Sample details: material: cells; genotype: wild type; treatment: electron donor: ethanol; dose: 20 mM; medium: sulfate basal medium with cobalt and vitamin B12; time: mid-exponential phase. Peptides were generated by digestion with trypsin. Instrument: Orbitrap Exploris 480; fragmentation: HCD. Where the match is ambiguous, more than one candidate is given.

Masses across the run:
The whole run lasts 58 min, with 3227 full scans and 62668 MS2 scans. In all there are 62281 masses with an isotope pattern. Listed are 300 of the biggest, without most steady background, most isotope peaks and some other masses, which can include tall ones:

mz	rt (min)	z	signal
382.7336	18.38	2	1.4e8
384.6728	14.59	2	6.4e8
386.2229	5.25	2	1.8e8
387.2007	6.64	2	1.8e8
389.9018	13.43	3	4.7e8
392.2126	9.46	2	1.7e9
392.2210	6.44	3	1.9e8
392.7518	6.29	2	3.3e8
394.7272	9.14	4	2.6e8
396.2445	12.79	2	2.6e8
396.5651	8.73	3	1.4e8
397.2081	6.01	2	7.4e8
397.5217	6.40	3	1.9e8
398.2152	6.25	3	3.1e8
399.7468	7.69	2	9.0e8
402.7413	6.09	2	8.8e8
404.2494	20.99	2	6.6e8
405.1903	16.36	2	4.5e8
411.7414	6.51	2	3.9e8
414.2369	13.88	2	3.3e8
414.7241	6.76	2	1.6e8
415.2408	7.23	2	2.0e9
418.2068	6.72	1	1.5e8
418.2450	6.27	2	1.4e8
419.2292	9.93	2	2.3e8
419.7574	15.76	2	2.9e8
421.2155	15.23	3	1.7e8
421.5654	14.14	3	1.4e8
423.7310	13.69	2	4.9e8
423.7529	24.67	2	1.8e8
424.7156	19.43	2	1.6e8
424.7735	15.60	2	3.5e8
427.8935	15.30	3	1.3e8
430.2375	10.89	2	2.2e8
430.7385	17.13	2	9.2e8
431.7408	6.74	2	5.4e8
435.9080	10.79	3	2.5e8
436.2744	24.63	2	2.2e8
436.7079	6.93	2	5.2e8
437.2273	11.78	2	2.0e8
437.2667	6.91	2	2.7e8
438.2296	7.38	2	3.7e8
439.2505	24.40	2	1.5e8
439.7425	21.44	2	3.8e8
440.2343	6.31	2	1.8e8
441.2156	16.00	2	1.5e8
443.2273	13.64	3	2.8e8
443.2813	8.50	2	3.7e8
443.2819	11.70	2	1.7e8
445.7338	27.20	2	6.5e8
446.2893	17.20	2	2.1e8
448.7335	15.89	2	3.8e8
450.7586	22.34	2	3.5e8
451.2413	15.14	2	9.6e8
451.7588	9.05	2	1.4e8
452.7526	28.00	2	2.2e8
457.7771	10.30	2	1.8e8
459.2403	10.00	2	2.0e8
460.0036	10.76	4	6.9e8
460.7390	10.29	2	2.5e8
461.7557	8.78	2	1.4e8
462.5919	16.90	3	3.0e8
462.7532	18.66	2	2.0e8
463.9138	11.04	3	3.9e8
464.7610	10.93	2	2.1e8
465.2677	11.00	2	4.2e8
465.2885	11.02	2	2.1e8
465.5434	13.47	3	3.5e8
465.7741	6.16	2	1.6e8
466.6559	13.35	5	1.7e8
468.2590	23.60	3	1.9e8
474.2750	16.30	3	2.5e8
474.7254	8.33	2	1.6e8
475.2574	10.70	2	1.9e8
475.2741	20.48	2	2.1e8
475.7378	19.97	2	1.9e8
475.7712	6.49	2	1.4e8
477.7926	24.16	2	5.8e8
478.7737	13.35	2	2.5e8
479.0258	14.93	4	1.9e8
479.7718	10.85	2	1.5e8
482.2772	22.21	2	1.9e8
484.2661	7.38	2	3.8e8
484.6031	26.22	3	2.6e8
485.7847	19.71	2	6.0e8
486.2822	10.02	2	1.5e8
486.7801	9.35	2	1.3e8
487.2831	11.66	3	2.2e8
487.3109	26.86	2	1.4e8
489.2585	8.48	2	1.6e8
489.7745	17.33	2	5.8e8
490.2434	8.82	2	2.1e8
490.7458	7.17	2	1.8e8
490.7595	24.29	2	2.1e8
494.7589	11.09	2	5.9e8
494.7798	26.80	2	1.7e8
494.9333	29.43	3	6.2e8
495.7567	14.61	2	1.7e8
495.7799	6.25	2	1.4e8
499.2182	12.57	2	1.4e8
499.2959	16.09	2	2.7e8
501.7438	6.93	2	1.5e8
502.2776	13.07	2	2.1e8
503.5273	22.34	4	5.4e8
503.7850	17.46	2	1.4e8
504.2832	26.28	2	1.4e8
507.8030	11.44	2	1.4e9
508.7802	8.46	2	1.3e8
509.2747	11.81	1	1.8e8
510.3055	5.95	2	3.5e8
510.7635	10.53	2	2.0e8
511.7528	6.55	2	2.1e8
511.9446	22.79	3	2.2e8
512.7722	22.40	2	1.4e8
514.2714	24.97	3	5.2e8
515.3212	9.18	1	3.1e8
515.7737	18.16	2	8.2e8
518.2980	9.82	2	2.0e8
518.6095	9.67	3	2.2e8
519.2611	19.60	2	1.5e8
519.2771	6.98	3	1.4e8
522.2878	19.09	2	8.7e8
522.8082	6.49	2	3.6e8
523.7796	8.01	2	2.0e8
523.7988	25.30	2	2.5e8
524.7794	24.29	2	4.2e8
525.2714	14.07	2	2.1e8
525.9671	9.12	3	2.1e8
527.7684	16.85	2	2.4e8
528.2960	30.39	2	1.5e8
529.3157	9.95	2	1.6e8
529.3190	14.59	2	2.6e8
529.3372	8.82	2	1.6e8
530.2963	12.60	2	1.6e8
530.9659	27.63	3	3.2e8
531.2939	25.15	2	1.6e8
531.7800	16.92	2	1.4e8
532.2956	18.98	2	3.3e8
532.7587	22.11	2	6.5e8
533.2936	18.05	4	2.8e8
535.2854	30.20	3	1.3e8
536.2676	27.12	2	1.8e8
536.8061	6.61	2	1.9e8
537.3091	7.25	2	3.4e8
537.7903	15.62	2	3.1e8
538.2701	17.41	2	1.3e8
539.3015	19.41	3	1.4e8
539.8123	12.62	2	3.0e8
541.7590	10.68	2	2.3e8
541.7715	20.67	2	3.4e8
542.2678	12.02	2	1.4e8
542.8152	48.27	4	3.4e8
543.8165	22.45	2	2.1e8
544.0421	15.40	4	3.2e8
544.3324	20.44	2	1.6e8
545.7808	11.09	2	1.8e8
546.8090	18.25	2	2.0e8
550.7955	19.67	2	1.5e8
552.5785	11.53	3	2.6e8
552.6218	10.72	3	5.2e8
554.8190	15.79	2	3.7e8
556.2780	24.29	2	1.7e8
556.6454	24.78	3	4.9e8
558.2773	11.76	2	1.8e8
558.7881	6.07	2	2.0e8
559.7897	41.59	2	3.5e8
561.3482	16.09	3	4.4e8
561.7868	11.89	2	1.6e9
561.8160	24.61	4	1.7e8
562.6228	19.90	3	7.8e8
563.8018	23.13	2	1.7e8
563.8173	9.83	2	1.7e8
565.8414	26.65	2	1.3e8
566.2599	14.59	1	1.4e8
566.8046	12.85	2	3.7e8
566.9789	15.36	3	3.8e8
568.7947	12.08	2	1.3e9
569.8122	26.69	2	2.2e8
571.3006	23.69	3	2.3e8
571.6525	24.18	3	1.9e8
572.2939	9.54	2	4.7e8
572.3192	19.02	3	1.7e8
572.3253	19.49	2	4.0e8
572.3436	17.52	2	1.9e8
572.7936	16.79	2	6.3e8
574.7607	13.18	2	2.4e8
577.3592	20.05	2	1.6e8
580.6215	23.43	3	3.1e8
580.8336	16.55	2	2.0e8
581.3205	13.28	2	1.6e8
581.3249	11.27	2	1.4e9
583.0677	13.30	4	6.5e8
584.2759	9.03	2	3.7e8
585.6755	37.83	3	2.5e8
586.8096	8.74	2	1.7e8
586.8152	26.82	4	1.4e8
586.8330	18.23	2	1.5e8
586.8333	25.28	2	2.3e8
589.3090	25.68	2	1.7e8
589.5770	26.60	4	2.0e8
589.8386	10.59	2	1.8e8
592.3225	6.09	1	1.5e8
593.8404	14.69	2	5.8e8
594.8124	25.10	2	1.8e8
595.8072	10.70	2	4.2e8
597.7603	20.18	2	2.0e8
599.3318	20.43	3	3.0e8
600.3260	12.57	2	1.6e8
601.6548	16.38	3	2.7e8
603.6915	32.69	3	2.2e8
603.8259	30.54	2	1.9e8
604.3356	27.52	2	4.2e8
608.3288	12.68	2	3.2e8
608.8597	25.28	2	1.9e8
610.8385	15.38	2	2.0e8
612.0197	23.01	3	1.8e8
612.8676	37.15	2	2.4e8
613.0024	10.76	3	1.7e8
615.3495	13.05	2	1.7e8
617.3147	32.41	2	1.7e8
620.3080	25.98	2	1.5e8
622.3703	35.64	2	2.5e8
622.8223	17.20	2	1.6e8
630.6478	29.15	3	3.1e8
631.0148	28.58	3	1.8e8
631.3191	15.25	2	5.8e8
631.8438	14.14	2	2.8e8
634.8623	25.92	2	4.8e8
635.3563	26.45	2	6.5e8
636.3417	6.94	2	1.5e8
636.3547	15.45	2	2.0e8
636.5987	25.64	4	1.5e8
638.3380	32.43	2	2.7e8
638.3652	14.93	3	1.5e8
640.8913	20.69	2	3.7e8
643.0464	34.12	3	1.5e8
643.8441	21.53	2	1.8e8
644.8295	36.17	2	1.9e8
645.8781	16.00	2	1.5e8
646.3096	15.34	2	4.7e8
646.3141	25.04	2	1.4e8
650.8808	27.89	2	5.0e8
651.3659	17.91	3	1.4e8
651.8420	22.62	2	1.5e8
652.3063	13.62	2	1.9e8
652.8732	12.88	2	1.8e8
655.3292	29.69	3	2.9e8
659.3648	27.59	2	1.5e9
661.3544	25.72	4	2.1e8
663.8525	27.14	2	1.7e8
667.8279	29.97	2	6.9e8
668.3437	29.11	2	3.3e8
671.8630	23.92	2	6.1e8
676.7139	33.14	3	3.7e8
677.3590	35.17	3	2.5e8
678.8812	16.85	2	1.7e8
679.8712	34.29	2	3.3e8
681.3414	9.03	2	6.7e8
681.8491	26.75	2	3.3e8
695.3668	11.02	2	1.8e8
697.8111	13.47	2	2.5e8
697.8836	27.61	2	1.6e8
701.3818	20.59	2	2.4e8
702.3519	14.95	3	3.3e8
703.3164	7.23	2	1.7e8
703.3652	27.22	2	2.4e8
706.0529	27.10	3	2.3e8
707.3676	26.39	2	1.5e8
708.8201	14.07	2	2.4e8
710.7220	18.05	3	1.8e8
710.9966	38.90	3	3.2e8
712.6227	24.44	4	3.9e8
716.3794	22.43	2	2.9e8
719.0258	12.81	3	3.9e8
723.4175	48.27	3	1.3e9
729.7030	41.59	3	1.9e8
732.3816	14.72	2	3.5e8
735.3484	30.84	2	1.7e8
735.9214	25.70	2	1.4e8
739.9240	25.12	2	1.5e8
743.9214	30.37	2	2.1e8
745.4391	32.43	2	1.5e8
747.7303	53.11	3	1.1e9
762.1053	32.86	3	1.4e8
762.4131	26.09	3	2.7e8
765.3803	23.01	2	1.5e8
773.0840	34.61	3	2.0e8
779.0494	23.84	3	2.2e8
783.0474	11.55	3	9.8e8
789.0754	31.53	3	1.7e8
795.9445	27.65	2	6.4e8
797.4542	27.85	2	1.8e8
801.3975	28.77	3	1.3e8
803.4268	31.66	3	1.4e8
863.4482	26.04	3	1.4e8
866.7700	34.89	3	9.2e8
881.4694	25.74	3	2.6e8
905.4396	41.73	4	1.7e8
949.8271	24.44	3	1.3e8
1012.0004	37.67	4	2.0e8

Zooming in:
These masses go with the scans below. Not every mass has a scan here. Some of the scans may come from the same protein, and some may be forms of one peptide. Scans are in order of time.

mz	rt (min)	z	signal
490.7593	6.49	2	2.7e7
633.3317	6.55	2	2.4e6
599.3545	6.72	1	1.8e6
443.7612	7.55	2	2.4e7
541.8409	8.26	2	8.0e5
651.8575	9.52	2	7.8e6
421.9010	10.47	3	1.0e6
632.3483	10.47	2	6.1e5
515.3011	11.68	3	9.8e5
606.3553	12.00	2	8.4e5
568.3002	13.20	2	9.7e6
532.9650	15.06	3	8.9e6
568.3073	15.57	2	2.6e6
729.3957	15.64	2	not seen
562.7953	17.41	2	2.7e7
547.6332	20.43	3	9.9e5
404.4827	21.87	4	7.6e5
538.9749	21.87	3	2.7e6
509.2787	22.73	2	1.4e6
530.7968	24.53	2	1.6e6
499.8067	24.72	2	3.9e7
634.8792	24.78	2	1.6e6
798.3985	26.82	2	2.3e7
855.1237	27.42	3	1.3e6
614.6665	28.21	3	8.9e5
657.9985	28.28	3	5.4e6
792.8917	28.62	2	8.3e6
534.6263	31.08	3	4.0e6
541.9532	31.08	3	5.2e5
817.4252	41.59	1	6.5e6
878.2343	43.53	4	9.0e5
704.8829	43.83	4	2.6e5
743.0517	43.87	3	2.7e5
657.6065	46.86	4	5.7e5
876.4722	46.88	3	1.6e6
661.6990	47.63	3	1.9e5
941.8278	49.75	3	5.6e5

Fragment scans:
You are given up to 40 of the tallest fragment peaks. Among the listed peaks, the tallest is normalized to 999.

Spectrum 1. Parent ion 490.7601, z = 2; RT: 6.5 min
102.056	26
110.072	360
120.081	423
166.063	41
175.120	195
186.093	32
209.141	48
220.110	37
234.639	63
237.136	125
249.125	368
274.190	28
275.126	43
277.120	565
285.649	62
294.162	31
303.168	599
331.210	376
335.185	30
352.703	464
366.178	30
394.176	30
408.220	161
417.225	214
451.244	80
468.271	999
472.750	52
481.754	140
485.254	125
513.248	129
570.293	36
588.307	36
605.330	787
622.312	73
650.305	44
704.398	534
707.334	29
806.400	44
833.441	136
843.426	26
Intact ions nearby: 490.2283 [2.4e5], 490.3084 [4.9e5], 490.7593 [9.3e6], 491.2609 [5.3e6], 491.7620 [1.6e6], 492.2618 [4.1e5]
Peptide call: FEVHHGVR
How sure: 99%
Protein: Chaperone protein ClpB (clpB, A0A4P6HKD8, Solidesulfovibrio carbinolicus)
Fragment assignments: y4 468.271, y5 605.330, y5 2+ 303.168, b2 277.120, y6 704.398, y6 2+ 352.703, imm F 120.081, y3 331.210, a2 249.125, imm H 110.072, y7 2+ 417.225, y1 175.120, y7-H2O 2+ 408.220, precursor-H2O 2+ 481.754, y7 833.441, b4 513.248, internal-VH 237.136, a4 485.254, y4-NH3 451.244, a5 622.312, y4 2+ 234.639, internal-VH-CO 209.141, b7 806.400, b5 650.305, internal-HH 275.126, y5-NH3 588.307, internal-EVH 366.178, b6 707.334, y2 274.190, imm E 102.056

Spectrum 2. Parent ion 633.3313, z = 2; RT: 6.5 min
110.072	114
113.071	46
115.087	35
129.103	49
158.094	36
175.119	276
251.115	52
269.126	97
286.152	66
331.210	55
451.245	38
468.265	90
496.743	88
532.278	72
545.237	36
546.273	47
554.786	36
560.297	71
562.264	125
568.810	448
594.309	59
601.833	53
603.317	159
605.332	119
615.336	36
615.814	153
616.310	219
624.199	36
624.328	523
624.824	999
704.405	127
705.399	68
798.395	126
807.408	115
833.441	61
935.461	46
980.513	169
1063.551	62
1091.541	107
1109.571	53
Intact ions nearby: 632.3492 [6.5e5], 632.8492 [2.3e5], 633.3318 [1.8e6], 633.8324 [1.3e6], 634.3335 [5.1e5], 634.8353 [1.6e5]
Relative to scan 1, this peptide measures about 285.14 Da heavier. The peaks in common include that scan's y1, y3, y4, y5, y6 and y7. Shifted by that mass: scan 1's b2 to 562.264 (b4 here), b4 to 798.395 (b6 here), b5 to 935.461 (b7 here), b7 to 1091.541 (b9 here).
Peptide call: ERFEVHHGVR
How sure: 99%
Protein: Chaperone protein ClpB (clpB, A0A4P6HKD8, Solidesulfovibrio carbinolicus)
Fragment assignments: precursor-NH3 2+ 624.824, precursor-H2O 2+ 624.328, y9 2+ 568.810, y1 175.119, y8 980.513, y6 704.405, b6 798.395, b4 562.264, y5 605.332, imm H 110.072, b9 1091.541, b2-NH3 269.126, y4 468.265, b8 2+ 496.743, y9-NH3 2+ 560.297, b2 286.152, a9 1063.551, y7 833.441, y3 331.210, b9 2+ 546.273, b7 935.461, y4-NH3 451.245, b4-NH3 545.237, y1-NH3 158.094

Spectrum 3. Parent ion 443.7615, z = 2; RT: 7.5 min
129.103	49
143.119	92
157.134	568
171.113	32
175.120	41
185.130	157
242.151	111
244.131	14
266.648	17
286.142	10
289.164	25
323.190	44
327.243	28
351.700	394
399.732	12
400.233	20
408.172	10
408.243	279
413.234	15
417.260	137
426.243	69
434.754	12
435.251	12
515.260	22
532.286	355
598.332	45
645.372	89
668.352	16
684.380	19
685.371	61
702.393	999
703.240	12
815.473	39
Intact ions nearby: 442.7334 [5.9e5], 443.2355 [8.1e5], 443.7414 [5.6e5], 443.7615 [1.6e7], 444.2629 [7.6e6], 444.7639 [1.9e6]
Peptide call: ALGIDKNR
How sure: 99%
Protein: Chaperone protein ClpB (clpB, A0A4P6HKD8, Solidesulfovibrio carbinolicus)
Fragment assignments: y6 702.393, a2 157.134, y6 2+ 351.700, y4 532.286, y7 2+ 408.243, b2 185.130, y3 417.260, b3 242.151, internal-LG-CO 143.119, y5 645.372, y6-NH3 685.371, y5 2+ 323.190, y1 175.120, y7 815.473, internal-LG 171.113, y2 289.164, y4-NH3 515.260, y3-NH3 400.233, y6-H2O 684.380, y4 2+ 266.648, internal-DK 244.131, precursor-NH3 2+ 435.251, precursor-H2O 2+ 434.754, y7-NH3 2+ 399.732, internal-GID 286.142

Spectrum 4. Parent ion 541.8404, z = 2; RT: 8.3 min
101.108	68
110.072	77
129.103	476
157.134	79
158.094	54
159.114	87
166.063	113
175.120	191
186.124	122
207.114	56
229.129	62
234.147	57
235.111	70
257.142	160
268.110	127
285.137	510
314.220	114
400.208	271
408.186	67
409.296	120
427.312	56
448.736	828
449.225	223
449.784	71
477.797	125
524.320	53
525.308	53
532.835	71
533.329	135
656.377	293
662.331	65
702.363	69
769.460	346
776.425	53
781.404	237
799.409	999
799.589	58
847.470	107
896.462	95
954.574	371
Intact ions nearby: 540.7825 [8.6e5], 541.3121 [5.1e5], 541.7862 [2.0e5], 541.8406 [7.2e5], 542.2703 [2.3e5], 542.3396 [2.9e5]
Peptide call: KGKIDPVIGR
How sure: 99%
Protein: Chaperone protein ClpB (clpB, A0A4P6HKD8, Solidesulfovibrio carbinolicus)
Fragment assignments: y9 954.574, y7 769.460, y6 656.377, y1 175.120, precursor-NH3 2+ 533.329, y9 2+ 477.797, b2 186.124, b4-H2O 409.296, b3 314.220, precursor-H2O 2+ 532.835, a1 101.108, y1-NH3 158.094, b5-H2O 524.320, b5-NH3 525.308

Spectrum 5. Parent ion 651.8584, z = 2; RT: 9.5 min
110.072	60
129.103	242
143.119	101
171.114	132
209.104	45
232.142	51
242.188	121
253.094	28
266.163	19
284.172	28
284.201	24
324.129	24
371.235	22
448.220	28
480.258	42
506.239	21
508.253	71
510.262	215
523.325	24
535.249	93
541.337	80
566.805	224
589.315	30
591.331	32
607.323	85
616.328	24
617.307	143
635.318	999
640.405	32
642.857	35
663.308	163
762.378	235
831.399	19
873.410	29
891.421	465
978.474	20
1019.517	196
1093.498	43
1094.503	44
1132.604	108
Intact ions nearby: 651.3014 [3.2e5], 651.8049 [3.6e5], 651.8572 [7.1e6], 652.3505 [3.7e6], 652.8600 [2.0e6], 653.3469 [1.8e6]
Peptide call: AVLKEVQSSEGR
How sure: 99%
Protein: Chaperone protein ClpB (clpB, A0A4P6HKD8, Solidesulfovibrio carbinolicus)
Fragment assignments: y8 891.421, y7 762.378, y10 2+ 566.805, y9 2+ 510.262, y9 1019.517, y6 663.308, b2 171.114, internal-LK 242.188, y10 1132.604, a2 143.119, y5 535.249, b5 541.337, y2 232.142, precursor-H2O 2+ 642.857, b6 640.405, y8-H2O 873.410, y4 448.220, b5-H2O 523.325, b3 284.201

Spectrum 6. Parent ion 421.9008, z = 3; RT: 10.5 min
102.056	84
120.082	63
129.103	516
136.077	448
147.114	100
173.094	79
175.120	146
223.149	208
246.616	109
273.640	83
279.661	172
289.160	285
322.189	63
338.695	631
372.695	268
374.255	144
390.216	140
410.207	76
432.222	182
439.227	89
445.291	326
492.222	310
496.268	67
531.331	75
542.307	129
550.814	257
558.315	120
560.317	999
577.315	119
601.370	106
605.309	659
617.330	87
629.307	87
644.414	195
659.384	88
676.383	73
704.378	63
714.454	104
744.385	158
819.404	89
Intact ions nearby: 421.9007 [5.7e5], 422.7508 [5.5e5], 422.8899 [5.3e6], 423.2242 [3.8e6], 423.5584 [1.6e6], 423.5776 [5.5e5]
Peptide call: YGRDLVDAARK
How sure: 99%
Protein: Chaperone protein ClpB (clpB, A0A4P6HKD8, Solidesulfovibrio carbinolicus)
Fragment assignments: y5 560.317, b5 605.309, y1-H2O 129.103, imm Y 136.077, y4 445.291, b4 492.222, y10 2+ 550.814, y4 2+ 223.149, y3 374.255, y5-H2O 542.307, a5 577.315, b4 2+ 246.616, y1 147.114, b7 819.404, y6 659.384, b7 2+ 410.207, a6 676.383, b6 704.378

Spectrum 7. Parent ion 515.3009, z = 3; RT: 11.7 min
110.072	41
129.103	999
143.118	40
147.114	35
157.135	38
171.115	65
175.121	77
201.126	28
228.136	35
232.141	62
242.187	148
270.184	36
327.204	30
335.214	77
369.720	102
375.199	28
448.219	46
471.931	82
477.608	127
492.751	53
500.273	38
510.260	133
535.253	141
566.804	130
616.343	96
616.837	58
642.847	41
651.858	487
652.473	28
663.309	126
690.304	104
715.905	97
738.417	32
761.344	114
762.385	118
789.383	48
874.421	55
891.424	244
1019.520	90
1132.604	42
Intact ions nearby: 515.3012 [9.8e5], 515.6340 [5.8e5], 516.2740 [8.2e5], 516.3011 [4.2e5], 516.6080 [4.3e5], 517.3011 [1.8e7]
Against scan 5, the neutral mass is about 241.18 Da heavier. Shared peaks include scan 5's y5, y6, y7, y8, y9, y9 2+, y10 and y10 2+.
Peptide call: LKAVLKEVQSSEGR
How sure: 99%
Protein: Chaperone protein ClpB (clpB, A0A4P6HKD8, Solidesulfovibrio carbinolicus)
Fragment assignments: y12 2+ 651.858, y8 891.424, b2 242.187, y5 535.253, y9 2+ 510.260, y10 2+ 566.804, y13 3+ 477.608, y6 663.309, y7 762.385, y13 2+ 715.905, y11 2+ 616.343, y9 1019.520, y1 175.121, internal-AV 171.115, y2 232.141, y4 448.219, y10 1132.604, y12-H2O 2+ 642.847, internal-AV-CO 143.118, internal-VQ 228.136

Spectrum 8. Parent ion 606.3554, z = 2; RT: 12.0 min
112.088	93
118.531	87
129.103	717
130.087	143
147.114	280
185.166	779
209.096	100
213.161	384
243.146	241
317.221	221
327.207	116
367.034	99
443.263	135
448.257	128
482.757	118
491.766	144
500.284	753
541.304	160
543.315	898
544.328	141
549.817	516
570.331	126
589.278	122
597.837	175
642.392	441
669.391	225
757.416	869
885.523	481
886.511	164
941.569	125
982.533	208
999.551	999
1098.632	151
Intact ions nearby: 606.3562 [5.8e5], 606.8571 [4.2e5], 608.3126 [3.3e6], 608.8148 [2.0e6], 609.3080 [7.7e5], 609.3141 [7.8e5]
Peptide call: IVNKDVPEGLK
How sure: 99%
Protein: Chaperone protein ClpB (clpB, A0A4P6HKD8, Solidesulfovibrio carbinolicus)
Fragment assignments: y9 999.551, y5 543.315, y7 757.416, a2 185.166, y9 2+ 500.284, y1-H2O 129.103, y10 2+ 549.817, y8 885.523, y6 642.392, b2 213.161, y1 147.114, internal-NK 243.146, b6 669.391, y3 317.221, y9-NH3 982.533, precursor-NH3 2+ 597.837, y10-NH3 2+ 541.304, y10 1098.632, y9-NH3 2+ 491.766, y1-NH3 130.087, y8 2+ 443.263, b8 2+ 448.257, b5 570.331, b3 327.207

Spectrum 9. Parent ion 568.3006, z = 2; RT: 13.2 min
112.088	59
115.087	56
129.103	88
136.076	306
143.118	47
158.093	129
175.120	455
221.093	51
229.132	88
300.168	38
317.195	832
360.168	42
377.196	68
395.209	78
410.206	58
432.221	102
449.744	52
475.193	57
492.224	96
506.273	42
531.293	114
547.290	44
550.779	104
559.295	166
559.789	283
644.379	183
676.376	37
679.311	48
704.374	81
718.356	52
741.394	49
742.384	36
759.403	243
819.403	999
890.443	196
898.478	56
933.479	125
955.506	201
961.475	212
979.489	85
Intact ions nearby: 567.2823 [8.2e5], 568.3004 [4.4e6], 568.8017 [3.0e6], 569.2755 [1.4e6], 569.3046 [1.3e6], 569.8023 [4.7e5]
Relative to scan 6, this peptide measures about 128.09 Da lighter. The peaks in common include that scan's b4, b6, b7 and b7 2+. Moved by the same mass: scan 6's y4 to 317.195 (y3 here), y5 to 432.221 (y4 here), y6 to 531.293 (y5 here).
Peptide call: YGRDLVDAAR
How sure: 99%
Protein: Chaperone protein ClpB (clpB, A0A4P6HKD8, Solidesulfovibrio carbinolicus)
Fragment assignments: b7 819.403, y3 317.195, y1 175.120, imm Y 136.076, precursor-NH3 2+ 559.789, y7 759.403, b9 961.475, y9-NH3 955.506, b8 890.443, y6 644.379, precursor-H2O 2+ 559.295, y1-NH3 158.093, a9 933.479, y5 531.293, y4 432.221, b4 492.224, y2-NH3 229.132, b6 704.374, b3 377.196, imm R-NH3 112.088, b7 2+ 410.206, b4-NH3 475.193, y8-NH3 898.478, y8-NH3 2+ 449.744, b2 221.093, y7-H2O 741.394, b3-NH3 360.168, y3-NH3 300.168, y7-NH3 742.384

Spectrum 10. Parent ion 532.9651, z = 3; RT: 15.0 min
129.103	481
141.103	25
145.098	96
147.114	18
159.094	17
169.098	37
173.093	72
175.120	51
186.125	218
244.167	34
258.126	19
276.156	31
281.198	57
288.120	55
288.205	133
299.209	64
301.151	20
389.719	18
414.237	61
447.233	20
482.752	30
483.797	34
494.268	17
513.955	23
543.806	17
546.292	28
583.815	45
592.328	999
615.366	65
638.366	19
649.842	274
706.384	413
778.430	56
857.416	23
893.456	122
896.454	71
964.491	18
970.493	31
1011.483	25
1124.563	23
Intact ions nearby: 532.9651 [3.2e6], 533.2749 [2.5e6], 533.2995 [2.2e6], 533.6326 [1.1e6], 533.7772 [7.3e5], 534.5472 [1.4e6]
Peptide call: GKIDPVIGRDEEIR
How sure: 99%
Protein: Chaperone protein ClpB (clpB, A0A4P6HKD8, Solidesulfovibrio carbinolicus)
Fragment assignments: y10 2+ 592.328, y12 2+ 706.384, y11 2+ 649.842, b2 186.125, y2 288.205, b3 299.209, b4 414.237, b3-H2O 281.198, y1 175.120, y10-NH3 2+ 583.815, b2-NH3 169.098, y8-NH3 970.493, y4 546.292, b3-H2O 2+ 141.103, y7-NH3 857.416, y13 3+ 513.955, internal-PVIGRD 638.366, y8 2+ 494.268, y9 2+ 543.806

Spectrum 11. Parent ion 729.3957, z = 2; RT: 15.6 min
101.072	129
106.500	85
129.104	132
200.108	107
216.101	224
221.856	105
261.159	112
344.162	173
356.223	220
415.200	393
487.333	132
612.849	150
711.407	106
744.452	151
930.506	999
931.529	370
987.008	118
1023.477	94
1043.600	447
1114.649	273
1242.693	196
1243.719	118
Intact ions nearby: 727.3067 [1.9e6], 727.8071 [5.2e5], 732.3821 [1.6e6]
Peptide call: SQQAIGEAQTVAVR
How sure: 90%
Protein: Chaperone protein ClpB (clpB, A0A4P6HKD8, Solidesulfovibrio carbinolicus)
Fragment assignments: y10 1043.600, b4 415.200, y11 1114.649, b2 216.101, y12 1242.693, b3 344.162, y7 744.452, y12-H2O 2+ 612.849, imm Q 101.072, internal-QA 200.108

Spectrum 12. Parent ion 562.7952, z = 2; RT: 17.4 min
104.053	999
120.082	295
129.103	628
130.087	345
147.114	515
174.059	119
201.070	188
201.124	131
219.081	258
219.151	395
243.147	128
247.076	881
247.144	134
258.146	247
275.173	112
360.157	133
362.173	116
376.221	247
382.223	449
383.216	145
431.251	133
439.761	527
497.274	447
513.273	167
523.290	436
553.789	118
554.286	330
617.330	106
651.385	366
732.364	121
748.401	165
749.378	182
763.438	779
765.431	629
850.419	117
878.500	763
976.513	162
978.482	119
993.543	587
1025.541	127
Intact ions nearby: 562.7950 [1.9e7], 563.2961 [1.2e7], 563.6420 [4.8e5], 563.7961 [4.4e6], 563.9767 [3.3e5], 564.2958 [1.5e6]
Peptide call: MDLNKFTQK
How sure: 99%
Protein: Chaperone protein ClpB (clpB, A0A4P6HKD8, Solidesulfovibrio carbinolicus)
Fragment assignments: imm M 104.053, b2 247.076, y6 765.431, y1-H2O 129.103, y8 993.543, y7 2+ 439.761, y1 147.114, y8 2+ 497.274, y4 523.290, y5 651.385, y1-NH3 130.087, precursor-NH3 2+ 554.286, imm F 120.082, a2 219.081, y2-NH3 258.146, y3 376.221, y6-NH3 748.401, y8-NH3 976.513, y6 2+ 383.216, b3 360.157, y7-NH3 2+ 431.251, internal-NK 243.147, b8 978.482, precursor-H2O 2+ 553.789, b7 850.419, y2 275.173

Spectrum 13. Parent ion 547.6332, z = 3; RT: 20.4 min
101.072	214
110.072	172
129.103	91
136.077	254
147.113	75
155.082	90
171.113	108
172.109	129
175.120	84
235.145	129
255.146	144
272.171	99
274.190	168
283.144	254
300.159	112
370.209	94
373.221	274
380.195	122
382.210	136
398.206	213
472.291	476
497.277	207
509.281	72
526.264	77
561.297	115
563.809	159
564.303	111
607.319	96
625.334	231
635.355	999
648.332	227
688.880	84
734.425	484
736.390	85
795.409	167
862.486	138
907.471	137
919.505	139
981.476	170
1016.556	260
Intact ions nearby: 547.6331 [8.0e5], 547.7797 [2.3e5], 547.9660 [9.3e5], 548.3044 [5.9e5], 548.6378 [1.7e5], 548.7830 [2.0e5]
Peptide call: VSGPGVQPGQVYVTPR
How sure: 99%
Protein: Chaperone protein ClpB (clpB, A0A4P6HKD8, Solidesulfovibrio carbinolicus)
Fragment assignments: y5 635.355, y6 734.425, y4 472.291, y3 373.221, y9 1016.556, imm Y 136.077, internal-QPG 283.144, b7 625.334, imm Q 101.072, b5 398.206, b6 497.277, y10-H2O 2+ 563.809, y2-NH3 255.146, y8 919.505, y7 862.486, b10 907.471, internal-PGVQ 382.210, b5-H2O 380.195, y10-NH3 2+ 564.303, y2 272.171, b7-H2O 607.319, a5 370.209, internal-GP 155.082, y1 175.120

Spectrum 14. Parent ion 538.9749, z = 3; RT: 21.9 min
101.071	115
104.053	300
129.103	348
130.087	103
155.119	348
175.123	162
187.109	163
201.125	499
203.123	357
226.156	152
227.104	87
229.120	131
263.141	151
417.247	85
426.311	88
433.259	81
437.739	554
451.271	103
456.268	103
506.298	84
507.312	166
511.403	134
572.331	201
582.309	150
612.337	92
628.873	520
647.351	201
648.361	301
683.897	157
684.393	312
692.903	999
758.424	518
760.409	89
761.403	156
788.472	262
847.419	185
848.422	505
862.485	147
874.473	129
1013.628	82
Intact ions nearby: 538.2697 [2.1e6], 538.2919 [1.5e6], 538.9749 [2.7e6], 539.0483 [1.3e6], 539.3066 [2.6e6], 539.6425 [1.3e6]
Peptide call: VMQLEIEREALKR
How sure: 90%
Protein: Chaperone protein ClpB (clpB, A0A4P6HKD8, Solidesulfovibrio carbinolicus)
Fragment assignments: y11 2+ 692.903, y10 2+ 628.873, y12 2+ 758.424, a2 203.123, y11-NH3 2+ 684.393, imm M 104.053, y9 2+ 572.331, y11-H2O 2+ 683.897, imm Q 101.071, y7 2+ 451.271

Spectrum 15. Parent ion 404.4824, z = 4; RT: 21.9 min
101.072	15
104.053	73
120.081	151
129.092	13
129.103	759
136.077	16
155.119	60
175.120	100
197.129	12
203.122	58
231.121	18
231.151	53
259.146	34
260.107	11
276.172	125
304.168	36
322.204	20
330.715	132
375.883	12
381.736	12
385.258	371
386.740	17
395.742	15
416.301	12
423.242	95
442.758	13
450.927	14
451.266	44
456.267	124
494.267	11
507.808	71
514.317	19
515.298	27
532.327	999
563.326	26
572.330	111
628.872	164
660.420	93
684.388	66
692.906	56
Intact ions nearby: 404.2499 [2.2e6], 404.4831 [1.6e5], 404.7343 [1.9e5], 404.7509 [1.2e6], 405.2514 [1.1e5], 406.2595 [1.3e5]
The same neutral mass as scan 14, at another charge and at about the same time. Recurring here: that scan's y7 2+, y9 2+, y10 2+ and y11 2+.
Peptide call: VMQLEIEREALKR
How sure: 99%
Protein: Chaperone protein ClpB (clpB, A0A4P6HKD8, Solidesulfovibrio carbinolicus)
Fragment assignments: y10 2+ 628.872, y9 2+ 572.330, y1 175.120, imm M 104.053, y8 2+ 507.808, y11-NH3 2+ 684.388, a2 203.122, y11 2+ 692.906, y7 2+ 451.266, y9-H2O 2+ 563.326, y6 2+ 386.740, imm Q 101.072, y3 416.301

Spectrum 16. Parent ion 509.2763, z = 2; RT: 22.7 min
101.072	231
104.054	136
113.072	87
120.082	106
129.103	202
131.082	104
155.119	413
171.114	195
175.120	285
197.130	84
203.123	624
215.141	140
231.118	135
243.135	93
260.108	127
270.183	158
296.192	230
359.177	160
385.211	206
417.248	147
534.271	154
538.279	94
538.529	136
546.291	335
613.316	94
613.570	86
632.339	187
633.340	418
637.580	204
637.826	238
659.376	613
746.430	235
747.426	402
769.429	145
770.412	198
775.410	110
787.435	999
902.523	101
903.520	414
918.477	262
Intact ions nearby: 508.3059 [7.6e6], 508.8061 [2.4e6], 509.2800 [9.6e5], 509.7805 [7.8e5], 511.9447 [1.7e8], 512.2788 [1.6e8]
Peptide call: VMQLEIER
How sure: 99%
Protein: Chaperone protein ClpB (clpB, A0A4P6HKD8, Solidesulfovibrio carbinolicus)
Fragment assignments: y6 787.435, a2 203.123, y5 659.376, y4 546.291, y1 175.120, y7 918.477, imm Q 101.072, y6-NH3 770.412, b3 359.177, y3 417.248, y6-H2O 769.429, internal-LE-CO 215.141, imm M 104.054, b2 231.118, internal-MQ 260.108, internal-LE 243.135

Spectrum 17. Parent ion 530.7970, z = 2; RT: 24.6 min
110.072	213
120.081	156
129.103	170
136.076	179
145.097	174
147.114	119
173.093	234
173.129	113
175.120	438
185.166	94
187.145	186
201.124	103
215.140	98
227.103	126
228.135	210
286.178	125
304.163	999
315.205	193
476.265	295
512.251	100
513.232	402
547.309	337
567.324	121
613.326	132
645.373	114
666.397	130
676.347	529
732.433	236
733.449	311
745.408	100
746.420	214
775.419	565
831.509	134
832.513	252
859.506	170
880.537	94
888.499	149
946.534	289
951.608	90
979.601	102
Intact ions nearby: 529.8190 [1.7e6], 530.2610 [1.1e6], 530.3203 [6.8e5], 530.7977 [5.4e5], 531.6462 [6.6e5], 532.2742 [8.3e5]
Peptide call: TAIVEGLAMR
How sure: 99%
Protein: Chaperone protein ClpB (clpB, A0A4P6HKD8, Solidesulfovibrio carbinolicus)
Fragment assignments: y7 775.419, y6 676.347, y1 175.120, y5 547.309, b2 173.093, a2 145.097, y8 888.499, b3 286.178
Likely interfering peptide: ARLPEVLTVHPGFR (3+, m/z 531.31): y4 476.265, b5 567.324, y5 613.326, b6 666.397, b9 979.601

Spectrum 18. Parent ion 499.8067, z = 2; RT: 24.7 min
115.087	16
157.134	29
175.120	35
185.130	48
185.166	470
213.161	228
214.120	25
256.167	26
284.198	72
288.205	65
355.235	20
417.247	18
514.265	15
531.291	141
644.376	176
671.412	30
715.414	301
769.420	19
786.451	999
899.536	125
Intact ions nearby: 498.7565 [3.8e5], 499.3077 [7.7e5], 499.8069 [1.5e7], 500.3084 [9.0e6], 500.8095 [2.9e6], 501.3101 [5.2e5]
Peptide call: VLAALNEIR
How sure: 99%
Protein: Chaperone protein ClpB (clpB, A0A4P6HKD8, Solidesulfovibrio carbinolicus)
Fragment assignments: y7 786.451, a2 185.166, y6 715.414, b2 213.161, y5 644.376, y4 531.291, y8 899.536, b3 284.198, y2 288.205, internal-LA 185.130, y1 175.120, internal-LA-CO 157.134, internal-LAA 256.167, b4 355.235, y7-NH3 769.420, y3 417.247, y4-NH3 514.265

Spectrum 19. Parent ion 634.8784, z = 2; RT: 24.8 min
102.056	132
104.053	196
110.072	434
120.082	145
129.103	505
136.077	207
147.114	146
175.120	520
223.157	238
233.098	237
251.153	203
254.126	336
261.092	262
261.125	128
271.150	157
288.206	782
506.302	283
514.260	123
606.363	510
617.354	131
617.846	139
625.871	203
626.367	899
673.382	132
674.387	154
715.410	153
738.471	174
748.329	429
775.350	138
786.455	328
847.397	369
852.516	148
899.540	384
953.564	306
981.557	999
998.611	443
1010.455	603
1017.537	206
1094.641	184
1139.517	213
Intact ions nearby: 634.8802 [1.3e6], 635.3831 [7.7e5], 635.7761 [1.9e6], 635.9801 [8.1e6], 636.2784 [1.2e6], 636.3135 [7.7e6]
Relative to scan 18, the neutral mass is about 270.14 Da heavier. Recurring here: scan 18's y1, y2, y6, y7 and y8.
Peptide call: NRVLAALNEIR
How sure: 99%
Protein: Chaperone protein ClpB (clpB, A0A4P6HKD8, Solidesulfovibrio carbinolicus)
Fragment assignments: b9 981.557, precursor-NH3 2+ 626.367, y2 288.206, y1 175.120, y9 998.611, y8 899.540, b2-NH3 254.126, y7 786.455, a9 953.564, precursor-H2O 2+ 625.871, b10 1094.641, b7 738.471, b2 271.150, y6 715.410, b8 852.516, imm E 102.056, y4-NH3 514.260

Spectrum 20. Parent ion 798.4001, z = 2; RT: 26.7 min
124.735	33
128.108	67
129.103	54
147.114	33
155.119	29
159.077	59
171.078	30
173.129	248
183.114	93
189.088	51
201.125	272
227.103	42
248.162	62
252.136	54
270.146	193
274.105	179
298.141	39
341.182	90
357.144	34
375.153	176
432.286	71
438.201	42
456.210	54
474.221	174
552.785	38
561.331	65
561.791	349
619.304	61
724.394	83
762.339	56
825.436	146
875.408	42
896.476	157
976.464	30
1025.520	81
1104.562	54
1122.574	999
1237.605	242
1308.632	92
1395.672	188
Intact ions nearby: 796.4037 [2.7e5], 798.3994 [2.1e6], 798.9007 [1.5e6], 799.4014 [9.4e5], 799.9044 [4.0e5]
Peptide call: VTSADPEATYEALTK
How sure: 99%
Protein: Chaperone protein ClpB (clpB, A0A4P6HKD8, Solidesulfovibrio carbinolicus)
Fragment assignments: y10 1122.574, y10 2+ 561.791, b2 201.125, a2 173.129, y11 1237.605, b3-H2O 270.146, y13 1395.672, internal-SAD 274.105, internal-TSAD 375.153, b5 474.221, y8 896.476, y7 825.436, b2-H2O 183.114, y12 1308.632, b4-H2O 341.182, y6 724.394, y9 1025.520, y4 432.286, y5 561.331, y2 248.162, y11 2+ 619.304, internal-SA 159.077, b5-H2O 456.210, y10-H2O 1104.562, y1-H2O 129.103, internal-TS 189.088, internal-PE 227.103, internal-PEA 298.141, y10-H2O 2+ 552.785, y1 147.114, internal-TS-H2O 171.078

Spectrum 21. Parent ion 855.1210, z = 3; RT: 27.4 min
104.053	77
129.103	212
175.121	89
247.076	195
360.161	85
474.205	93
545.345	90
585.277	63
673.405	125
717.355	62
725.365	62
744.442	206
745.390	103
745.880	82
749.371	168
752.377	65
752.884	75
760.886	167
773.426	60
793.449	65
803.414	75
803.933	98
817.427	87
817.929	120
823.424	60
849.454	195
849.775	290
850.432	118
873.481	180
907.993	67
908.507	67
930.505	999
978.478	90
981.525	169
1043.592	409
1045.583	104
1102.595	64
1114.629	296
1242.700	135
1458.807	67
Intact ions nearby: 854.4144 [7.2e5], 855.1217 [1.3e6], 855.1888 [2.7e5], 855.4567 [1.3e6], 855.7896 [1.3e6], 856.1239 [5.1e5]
Relative to scan 11, this peptide measures about 1105.56 Da heavier. The peaks in common include scan 11's y7, y10, y11 and y12.
Peptide call: MDLNKFTQKSQQAIGEAQTVAVR
How sure: 99%
Protein: Chaperone protein ClpB (clpB, A0A4P6HKD8, Solidesulfovibrio carbinolicus)
Fragment assignments: y9 930.505, y10 1043.592, y11 1114.629, y7 744.442, b2 247.076, precursor-NH3 3+ 849.454, y8 873.481, y18 2+ 981.525, b6 749.371, b13 2+ 760.886, y12 1242.700, y6 673.405, b14 2+ 13C 817.929, y19 2+ 1045.583, b4 474.205, b8 978.478, y5 545.345, y1 175.121, b14 2+ 817.427, b3 360.161, imm M 104.053, b13-NH3 2+ 13C 752.884, y17 2+ 907.993, y15 2+ 793.449, b13-NH3 2+ 752.377, y20 2+ 1102.595, b5-NH3 585.277, b12 2+ 725.365

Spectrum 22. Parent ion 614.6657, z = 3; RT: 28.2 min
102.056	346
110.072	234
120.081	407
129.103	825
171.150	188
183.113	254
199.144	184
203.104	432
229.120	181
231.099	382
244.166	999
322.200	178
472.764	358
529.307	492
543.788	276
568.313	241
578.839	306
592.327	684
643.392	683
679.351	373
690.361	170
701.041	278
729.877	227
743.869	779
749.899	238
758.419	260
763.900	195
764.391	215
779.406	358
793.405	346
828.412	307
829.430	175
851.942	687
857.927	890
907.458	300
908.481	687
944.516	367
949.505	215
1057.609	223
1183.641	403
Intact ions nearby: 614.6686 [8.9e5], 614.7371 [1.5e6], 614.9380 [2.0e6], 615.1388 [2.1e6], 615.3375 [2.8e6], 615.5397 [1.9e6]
Peptide call: TEIDSLPAELDQINRK
How sure: 90%
Protein: Chaperone protein ClpB (clpB, A0A4P6HKD8, Solidesulfovibrio carbinolicus)
Fragment assignments: y1-H2O 129.103, y10 2+ 592.327, a2 203.104, y10 1183.641, b2 231.099, imm E 102.056, y13 2+ 749.899

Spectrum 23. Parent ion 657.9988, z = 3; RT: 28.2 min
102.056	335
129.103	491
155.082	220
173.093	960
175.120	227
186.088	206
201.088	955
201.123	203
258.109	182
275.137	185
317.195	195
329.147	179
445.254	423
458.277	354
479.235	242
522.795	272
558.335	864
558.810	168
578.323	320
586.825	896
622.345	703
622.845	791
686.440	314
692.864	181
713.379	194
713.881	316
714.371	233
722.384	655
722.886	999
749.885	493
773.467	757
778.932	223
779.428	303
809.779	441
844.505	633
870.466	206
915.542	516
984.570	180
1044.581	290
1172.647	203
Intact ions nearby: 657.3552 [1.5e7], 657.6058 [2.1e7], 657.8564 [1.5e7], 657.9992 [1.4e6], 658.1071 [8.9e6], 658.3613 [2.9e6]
Peptide call: VTSADPEATYEALTKYGR
How sure: 60%
Protein: Chaperone protein ClpB (clpB, A0A4P6HKD8, Solidesulfovibrio carbinolicus), if the peptide is right
Fragment assignments: y13 2+ 749.885, imm E 102.056, y1 175.120, b2 201.123

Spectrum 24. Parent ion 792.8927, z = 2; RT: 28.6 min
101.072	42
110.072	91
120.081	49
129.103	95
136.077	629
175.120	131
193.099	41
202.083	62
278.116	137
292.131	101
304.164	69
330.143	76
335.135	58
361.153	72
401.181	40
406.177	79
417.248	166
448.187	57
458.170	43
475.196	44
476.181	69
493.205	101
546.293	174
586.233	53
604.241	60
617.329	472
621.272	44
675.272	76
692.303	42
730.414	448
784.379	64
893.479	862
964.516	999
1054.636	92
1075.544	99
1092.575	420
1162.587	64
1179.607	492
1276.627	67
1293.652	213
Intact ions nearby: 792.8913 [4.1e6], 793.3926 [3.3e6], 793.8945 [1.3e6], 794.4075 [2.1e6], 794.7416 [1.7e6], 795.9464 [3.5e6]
Peptide call: AGYNSQAYLAELER
How sure: 99%
Protein: Chaperone protein ClpB (clpB, A0A4P6HKD8, Solidesulfovibrio carbinolicus)
Fragment assignments: y8 964.516, y7 893.479, imm Y 136.077, y10 1179.607, y5 617.329, y6 730.414, y9 1092.575, y11 1293.652, y4 546.293, y3 417.248, internal-YN 278.116, y1 175.120, b5 493.205, b3 292.131, y9-NH3 1075.544, b4 406.177, internal-NSQ 330.143, b7-NH3 675.272, b5-NH3 476.181, y2 304.164, y11-NH3 1276.627, y10-NH3 1162.587, precursor-NH3 2+ 784.379, internal-NS 202.083, b6-NH3 604.241, internal-GYN 335.135, b6 621.272, b5-H2O 475.196, a2 101.072, b7 692.303, internal-NSQA 401.181

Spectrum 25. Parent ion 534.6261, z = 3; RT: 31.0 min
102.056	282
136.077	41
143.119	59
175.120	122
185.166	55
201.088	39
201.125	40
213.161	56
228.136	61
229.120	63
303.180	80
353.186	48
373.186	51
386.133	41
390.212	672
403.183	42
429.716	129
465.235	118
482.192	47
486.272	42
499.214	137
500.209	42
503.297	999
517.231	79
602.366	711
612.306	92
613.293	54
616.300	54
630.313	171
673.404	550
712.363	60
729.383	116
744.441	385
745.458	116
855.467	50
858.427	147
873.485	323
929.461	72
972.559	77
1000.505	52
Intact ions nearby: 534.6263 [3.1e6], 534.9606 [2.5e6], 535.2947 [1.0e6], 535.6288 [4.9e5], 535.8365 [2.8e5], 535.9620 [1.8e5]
Peptide call: INDSSLVEAAVLSQR
How sure: 99%
Protein: Chaperone protein ClpB (clpB, A0A4P6HKD8, Solidesulfovibrio carbinolicus)
Fragment assignments: y4 503.297, y5 602.366, y3 390.212, y6 673.404, y7 744.441, y8 873.485, imm E 102.056, b6 630.313, b8 858.427, b5-H2O 499.214, y1 175.120, b7 729.383, b6-H2O 612.306, y2 303.180, b5 517.231, y9 972.559, b9 929.461, internal-VE 229.120, b2 228.136, b7-NH3 712.363, internal-LV 213.161, internal-LV-CO 185.166, b6-NH3 613.293, b10 1000.505, y3-NH3 373.186, y8-H2O 855.467, internal-DSSL 403.183, y4-NH3 486.272, internal-SL 201.125, internal-EA 201.088

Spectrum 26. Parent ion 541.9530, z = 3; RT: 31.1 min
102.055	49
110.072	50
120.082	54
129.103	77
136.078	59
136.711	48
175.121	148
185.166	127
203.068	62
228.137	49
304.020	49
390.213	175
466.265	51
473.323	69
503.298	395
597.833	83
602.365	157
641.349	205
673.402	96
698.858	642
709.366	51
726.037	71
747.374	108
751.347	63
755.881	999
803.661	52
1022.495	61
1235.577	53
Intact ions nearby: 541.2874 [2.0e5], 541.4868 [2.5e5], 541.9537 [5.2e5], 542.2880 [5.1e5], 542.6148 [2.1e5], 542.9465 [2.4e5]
Relative to scan 25, the neutral mass is about 21.98 Da heavier. The peaks in common include scan 25's b2, y1, y3, y4, y5 and y6. Moved by the same mass: that scan's b10 to 1022.495.
Peptide call: INDSSLVEAAVLSQR + a sodium ion in place of a proton (+21.982 Da) (site open)
How sure: 90%
Protein: Chaperone protein ClpB (clpB, A0A4P6HKD8, Solidesulfovibrio carbinolicus)
Fragment assignments: y14 2+ 755.881, y13 2+ 698.858, y4 503.298, y12 2+ 641.349, y3 390.213, y5 602.365, y1 175.121, y14-NH3 2+ 747.374, y6 673.402, y11 2+ 597.833, internal-DS 203.068, b10 1022.495, b2 228.137

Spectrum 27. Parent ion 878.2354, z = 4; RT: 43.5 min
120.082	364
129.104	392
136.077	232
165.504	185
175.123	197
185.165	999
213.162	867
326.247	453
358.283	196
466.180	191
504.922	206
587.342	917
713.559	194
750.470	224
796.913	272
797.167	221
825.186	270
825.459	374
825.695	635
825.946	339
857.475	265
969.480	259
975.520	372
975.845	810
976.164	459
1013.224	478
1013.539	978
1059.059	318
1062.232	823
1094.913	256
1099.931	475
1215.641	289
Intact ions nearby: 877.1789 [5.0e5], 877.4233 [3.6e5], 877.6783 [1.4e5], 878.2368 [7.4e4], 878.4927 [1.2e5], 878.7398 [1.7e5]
Peptide call: VILFIDELHTIVGAGKTEGSMDAGNLLKPMLAR
How sure: 60%
Protein: Chaperone protein ClpB (clpB, A0A4P6HKD8, Solidesulfovibrio carbinolicus), if the peptide is right
Fragment assignments: a2 185.165, y5 587.342, b2 213.162, y30 3+ 1062.232, y29 3+ 1013.224, y31 3+ 1099.931, b3 326.247, y28 3+ 975.520, imm F 120.082, y21 2+ 1059.059, y24 2+ 1215.641, y1 175.123

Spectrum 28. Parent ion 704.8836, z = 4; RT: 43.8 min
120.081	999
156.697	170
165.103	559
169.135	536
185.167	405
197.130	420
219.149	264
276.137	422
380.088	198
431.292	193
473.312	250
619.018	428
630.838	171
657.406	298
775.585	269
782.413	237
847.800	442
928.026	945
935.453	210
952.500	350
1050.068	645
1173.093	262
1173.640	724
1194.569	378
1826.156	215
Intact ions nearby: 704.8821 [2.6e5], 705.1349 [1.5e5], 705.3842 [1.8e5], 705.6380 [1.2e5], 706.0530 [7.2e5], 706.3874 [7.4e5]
Peptide call: FQPVFVDEPTVEDTISILRGLRER
How sure: 60%
Protein: Chaperone protein ClpB (clpB, A0A4P6HKD8, Solidesulfovibrio carbinolicus), if the peptide is right
Fragment assignments: imm F 120.081, y16 2+ 928.026, y18 2+ 1050.068, internal-PV-CO 169.135, y22 3+ 847.800, y16 3+ 619.018, b2 276.137, internal-PV 197.130, y11 2+ 657.406, y20 3+ 782.413

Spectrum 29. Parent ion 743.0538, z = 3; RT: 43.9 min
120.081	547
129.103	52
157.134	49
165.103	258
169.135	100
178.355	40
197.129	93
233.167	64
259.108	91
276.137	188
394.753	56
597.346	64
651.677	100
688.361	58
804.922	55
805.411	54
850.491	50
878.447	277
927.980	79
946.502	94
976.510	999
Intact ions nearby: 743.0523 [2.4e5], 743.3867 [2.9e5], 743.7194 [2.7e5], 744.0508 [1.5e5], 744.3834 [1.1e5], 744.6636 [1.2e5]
Peptide call: FQPVFVDEPTVEDTISILR, carrying a sodium ion in place of a proton (+21.982 Da) at an undetermined site
How sure: 40%
Protein: Chaperone protein ClpB (clpB, A0A4P6HKD8, Solidesulfovibrio carbinolicus), if the peptide is right
Fragment assignments: y17 2+ 976.510, imm F 120.081, y15 2+ 878.447, b2 276.137, internal-PV-CO 169.135, internal-PV 197.129, b2-NH3 259.108, y16 2+ 927.980, y14 2+ 804.922

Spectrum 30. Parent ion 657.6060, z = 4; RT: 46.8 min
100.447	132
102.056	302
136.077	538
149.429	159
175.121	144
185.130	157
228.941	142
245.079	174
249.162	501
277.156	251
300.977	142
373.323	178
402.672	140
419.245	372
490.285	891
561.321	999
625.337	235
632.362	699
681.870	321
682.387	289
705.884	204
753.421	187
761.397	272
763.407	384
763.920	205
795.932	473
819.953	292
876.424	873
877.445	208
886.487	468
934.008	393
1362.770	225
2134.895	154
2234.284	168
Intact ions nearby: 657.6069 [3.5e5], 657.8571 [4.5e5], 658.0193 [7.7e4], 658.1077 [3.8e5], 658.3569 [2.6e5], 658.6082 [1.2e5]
Peptide call: YLPDRQLPDKAIDLIDEAAAMIR
How sure: 99%
Protein: Chaperone protein ClpB (clpB, A0A4P6HKD8, Solidesulfovibrio carbinolicus)
Fragment assignments: y5 561.321, y4 490.285, y8 876.424, y6 632.362, imm Y 136.077, a2 249.162, b7 886.487, b16 2+ 934.008, b13 2+ 763.407, y3 419.245, imm E 102.056, b14 2+ 819.953, y7 761.397, b2 277.156, b12 2+ 705.884, internal-DE 245.079, internal-AI 185.130, y1 175.121

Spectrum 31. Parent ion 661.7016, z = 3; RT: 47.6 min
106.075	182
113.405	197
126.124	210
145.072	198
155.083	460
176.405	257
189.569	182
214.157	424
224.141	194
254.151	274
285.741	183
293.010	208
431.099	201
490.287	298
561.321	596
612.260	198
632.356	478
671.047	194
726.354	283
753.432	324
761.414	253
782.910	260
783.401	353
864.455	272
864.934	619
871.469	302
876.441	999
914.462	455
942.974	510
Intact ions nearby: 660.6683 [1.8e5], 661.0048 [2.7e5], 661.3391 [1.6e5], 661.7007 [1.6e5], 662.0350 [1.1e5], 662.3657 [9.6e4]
Relative to scan 30, the neutral mass is about 644.31 Da lighter. Recurring here: that scan's y4, y5, y6, y7 and y8.
Peptide call: QLPDKAIDLIDEAAAMIR
How sure: 90%
Protein: Chaperone protein ClpB (clpB, A0A4P6HKD8, Solidesulfovibrio carbinolicus)
Fragment assignments: y8 876.441, y5 561.321, y6 632.356, a2 214.157, y16 2+ 871.469, y4 490.287, b8-NH3 864.455, b15 2+ 782.910, y7 761.414, b2-H2O 224.141

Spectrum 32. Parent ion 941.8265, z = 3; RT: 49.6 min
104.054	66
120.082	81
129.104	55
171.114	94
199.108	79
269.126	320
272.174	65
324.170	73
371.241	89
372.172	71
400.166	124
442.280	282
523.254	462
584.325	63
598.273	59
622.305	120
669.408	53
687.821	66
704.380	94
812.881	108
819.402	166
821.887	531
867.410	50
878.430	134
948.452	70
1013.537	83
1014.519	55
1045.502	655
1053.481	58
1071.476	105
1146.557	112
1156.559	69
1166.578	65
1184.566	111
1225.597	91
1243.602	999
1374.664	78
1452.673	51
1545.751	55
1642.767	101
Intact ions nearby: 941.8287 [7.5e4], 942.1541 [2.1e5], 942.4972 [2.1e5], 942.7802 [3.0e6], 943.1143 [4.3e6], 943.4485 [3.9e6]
Peptide call: MGQQQVDAEHLLYALLTQDQGLVPR
How sure: 60%
Protein: Chaperone protein ClpB (clpB, A0A4P6HKD8, Solidesulfovibrio carbinolicus), if the peptide is right
Fragment assignments: y3 371.241, y9 1013.537, imm M 104.054, y2 272.174, y6 669.408
Likely interfering peptide: GLADSEFFGFLPGNMPTPEDFDAPVR (3+, m/z 942.78): b2 171.114, y4 442.280, y7 819.402, y9 1045.502, b10 1071.476, b11 1184.566, y11 1243.602, b14 1452.673

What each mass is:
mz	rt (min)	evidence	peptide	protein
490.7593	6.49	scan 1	FEVHHGVR	clpB
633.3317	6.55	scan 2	ERFEVHHGVR	clpB
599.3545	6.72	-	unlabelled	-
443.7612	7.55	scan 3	ALGIDKNR	clpB
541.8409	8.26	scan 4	KGKIDPVIGR	clpB
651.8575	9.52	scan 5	AVLKEVQSSEGR	clpB
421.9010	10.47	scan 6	YGRDLVDAARK	clpB
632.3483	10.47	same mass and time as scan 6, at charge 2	YGRDLVDAARK	clpB
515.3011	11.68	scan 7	LKAVLKEVQSSEGR	clpB
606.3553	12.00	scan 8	IVNKDVPEGLK	clpB
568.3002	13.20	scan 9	YGRDLVDAAR	clpB
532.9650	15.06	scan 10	GKIDPVIGRDEEIR	clpB
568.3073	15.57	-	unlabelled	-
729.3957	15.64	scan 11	SQQAIGEAQTVAVR	clpB
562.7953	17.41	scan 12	MDLNKFTQK	clpB
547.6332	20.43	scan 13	VSGPGVQPGQVYVTPR	clpB
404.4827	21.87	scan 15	VMQLEIEREALKR	clpB
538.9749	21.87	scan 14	VMQLEIEREALKR	clpB
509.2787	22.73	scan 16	VMQLEIER	clpB
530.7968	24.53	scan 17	TAIVEGLAMR	clpB
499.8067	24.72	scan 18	VLAALNEIR	clpB
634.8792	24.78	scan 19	NRVLAALNEIR	clpB
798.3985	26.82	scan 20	VTSADPEATYEALTK	clpB
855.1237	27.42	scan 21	MDLNKFTQKSQQAIGEAQTVAVR	clpB
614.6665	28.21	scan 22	TEIDSLPAELDQINRK	clpB
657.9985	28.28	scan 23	VTSADPEATYEALTKYGR (uncertain)	clpB, if the peptide is right
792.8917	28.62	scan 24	AGYNSQAYLAELER	clpB
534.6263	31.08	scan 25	INDSSLVEAAVLSQR	clpB
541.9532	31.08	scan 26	INDSSLVEAAVLSQR + a sodium ion in place of a proton (+21.982 Da) (site open)	clpB
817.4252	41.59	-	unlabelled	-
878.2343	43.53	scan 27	VILFIDELHTIVGAGKTEGSMDAGNLLKPMLAR (uncertain)	clpB, if the peptide is right
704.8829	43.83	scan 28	FQPVFVDEPTVEDTISILRGLRER (uncertain)	clpB, if the peptide is right
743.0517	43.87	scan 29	FQPVFVDEPTVEDTISILR plus a sodium ion in place of a proton (+21.982 Da), site not determined (only a guess)	clpB, if the peptide is right
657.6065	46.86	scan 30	YLPDRQLPDKAIDLIDEAAAMIR	clpB
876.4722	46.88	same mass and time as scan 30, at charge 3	YLPDRQLPDKAIDLIDEAAAMIR	clpB
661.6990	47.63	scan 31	QLPDKAIDLIDEAAAMIR	clpB
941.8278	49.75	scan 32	MGQQQVDAEHLLYALLTQDQGLVPR (uncertain)	clpB, if the peptide is right

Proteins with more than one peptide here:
- Scans 1, 2, 3, 4, 5, 6, 7, 8, 9, 10, 11, 12, 13, 14, 15, 16, 17, 18, 19, 20, 21, 22, 24, 25, 26, 30 and 31: 25 peptides of Chaperone protein ClpB (clpB, A0A4P6HKD8, Solidesulfovibrio carbinolicus). These scans cover residues 1-23, 53-66, 74-89, 133-149, 154-193, 218-238, 264-277 and 360-436 of its 866 residues. Scans 23, 27, 28, 29 and 32 may belong here too.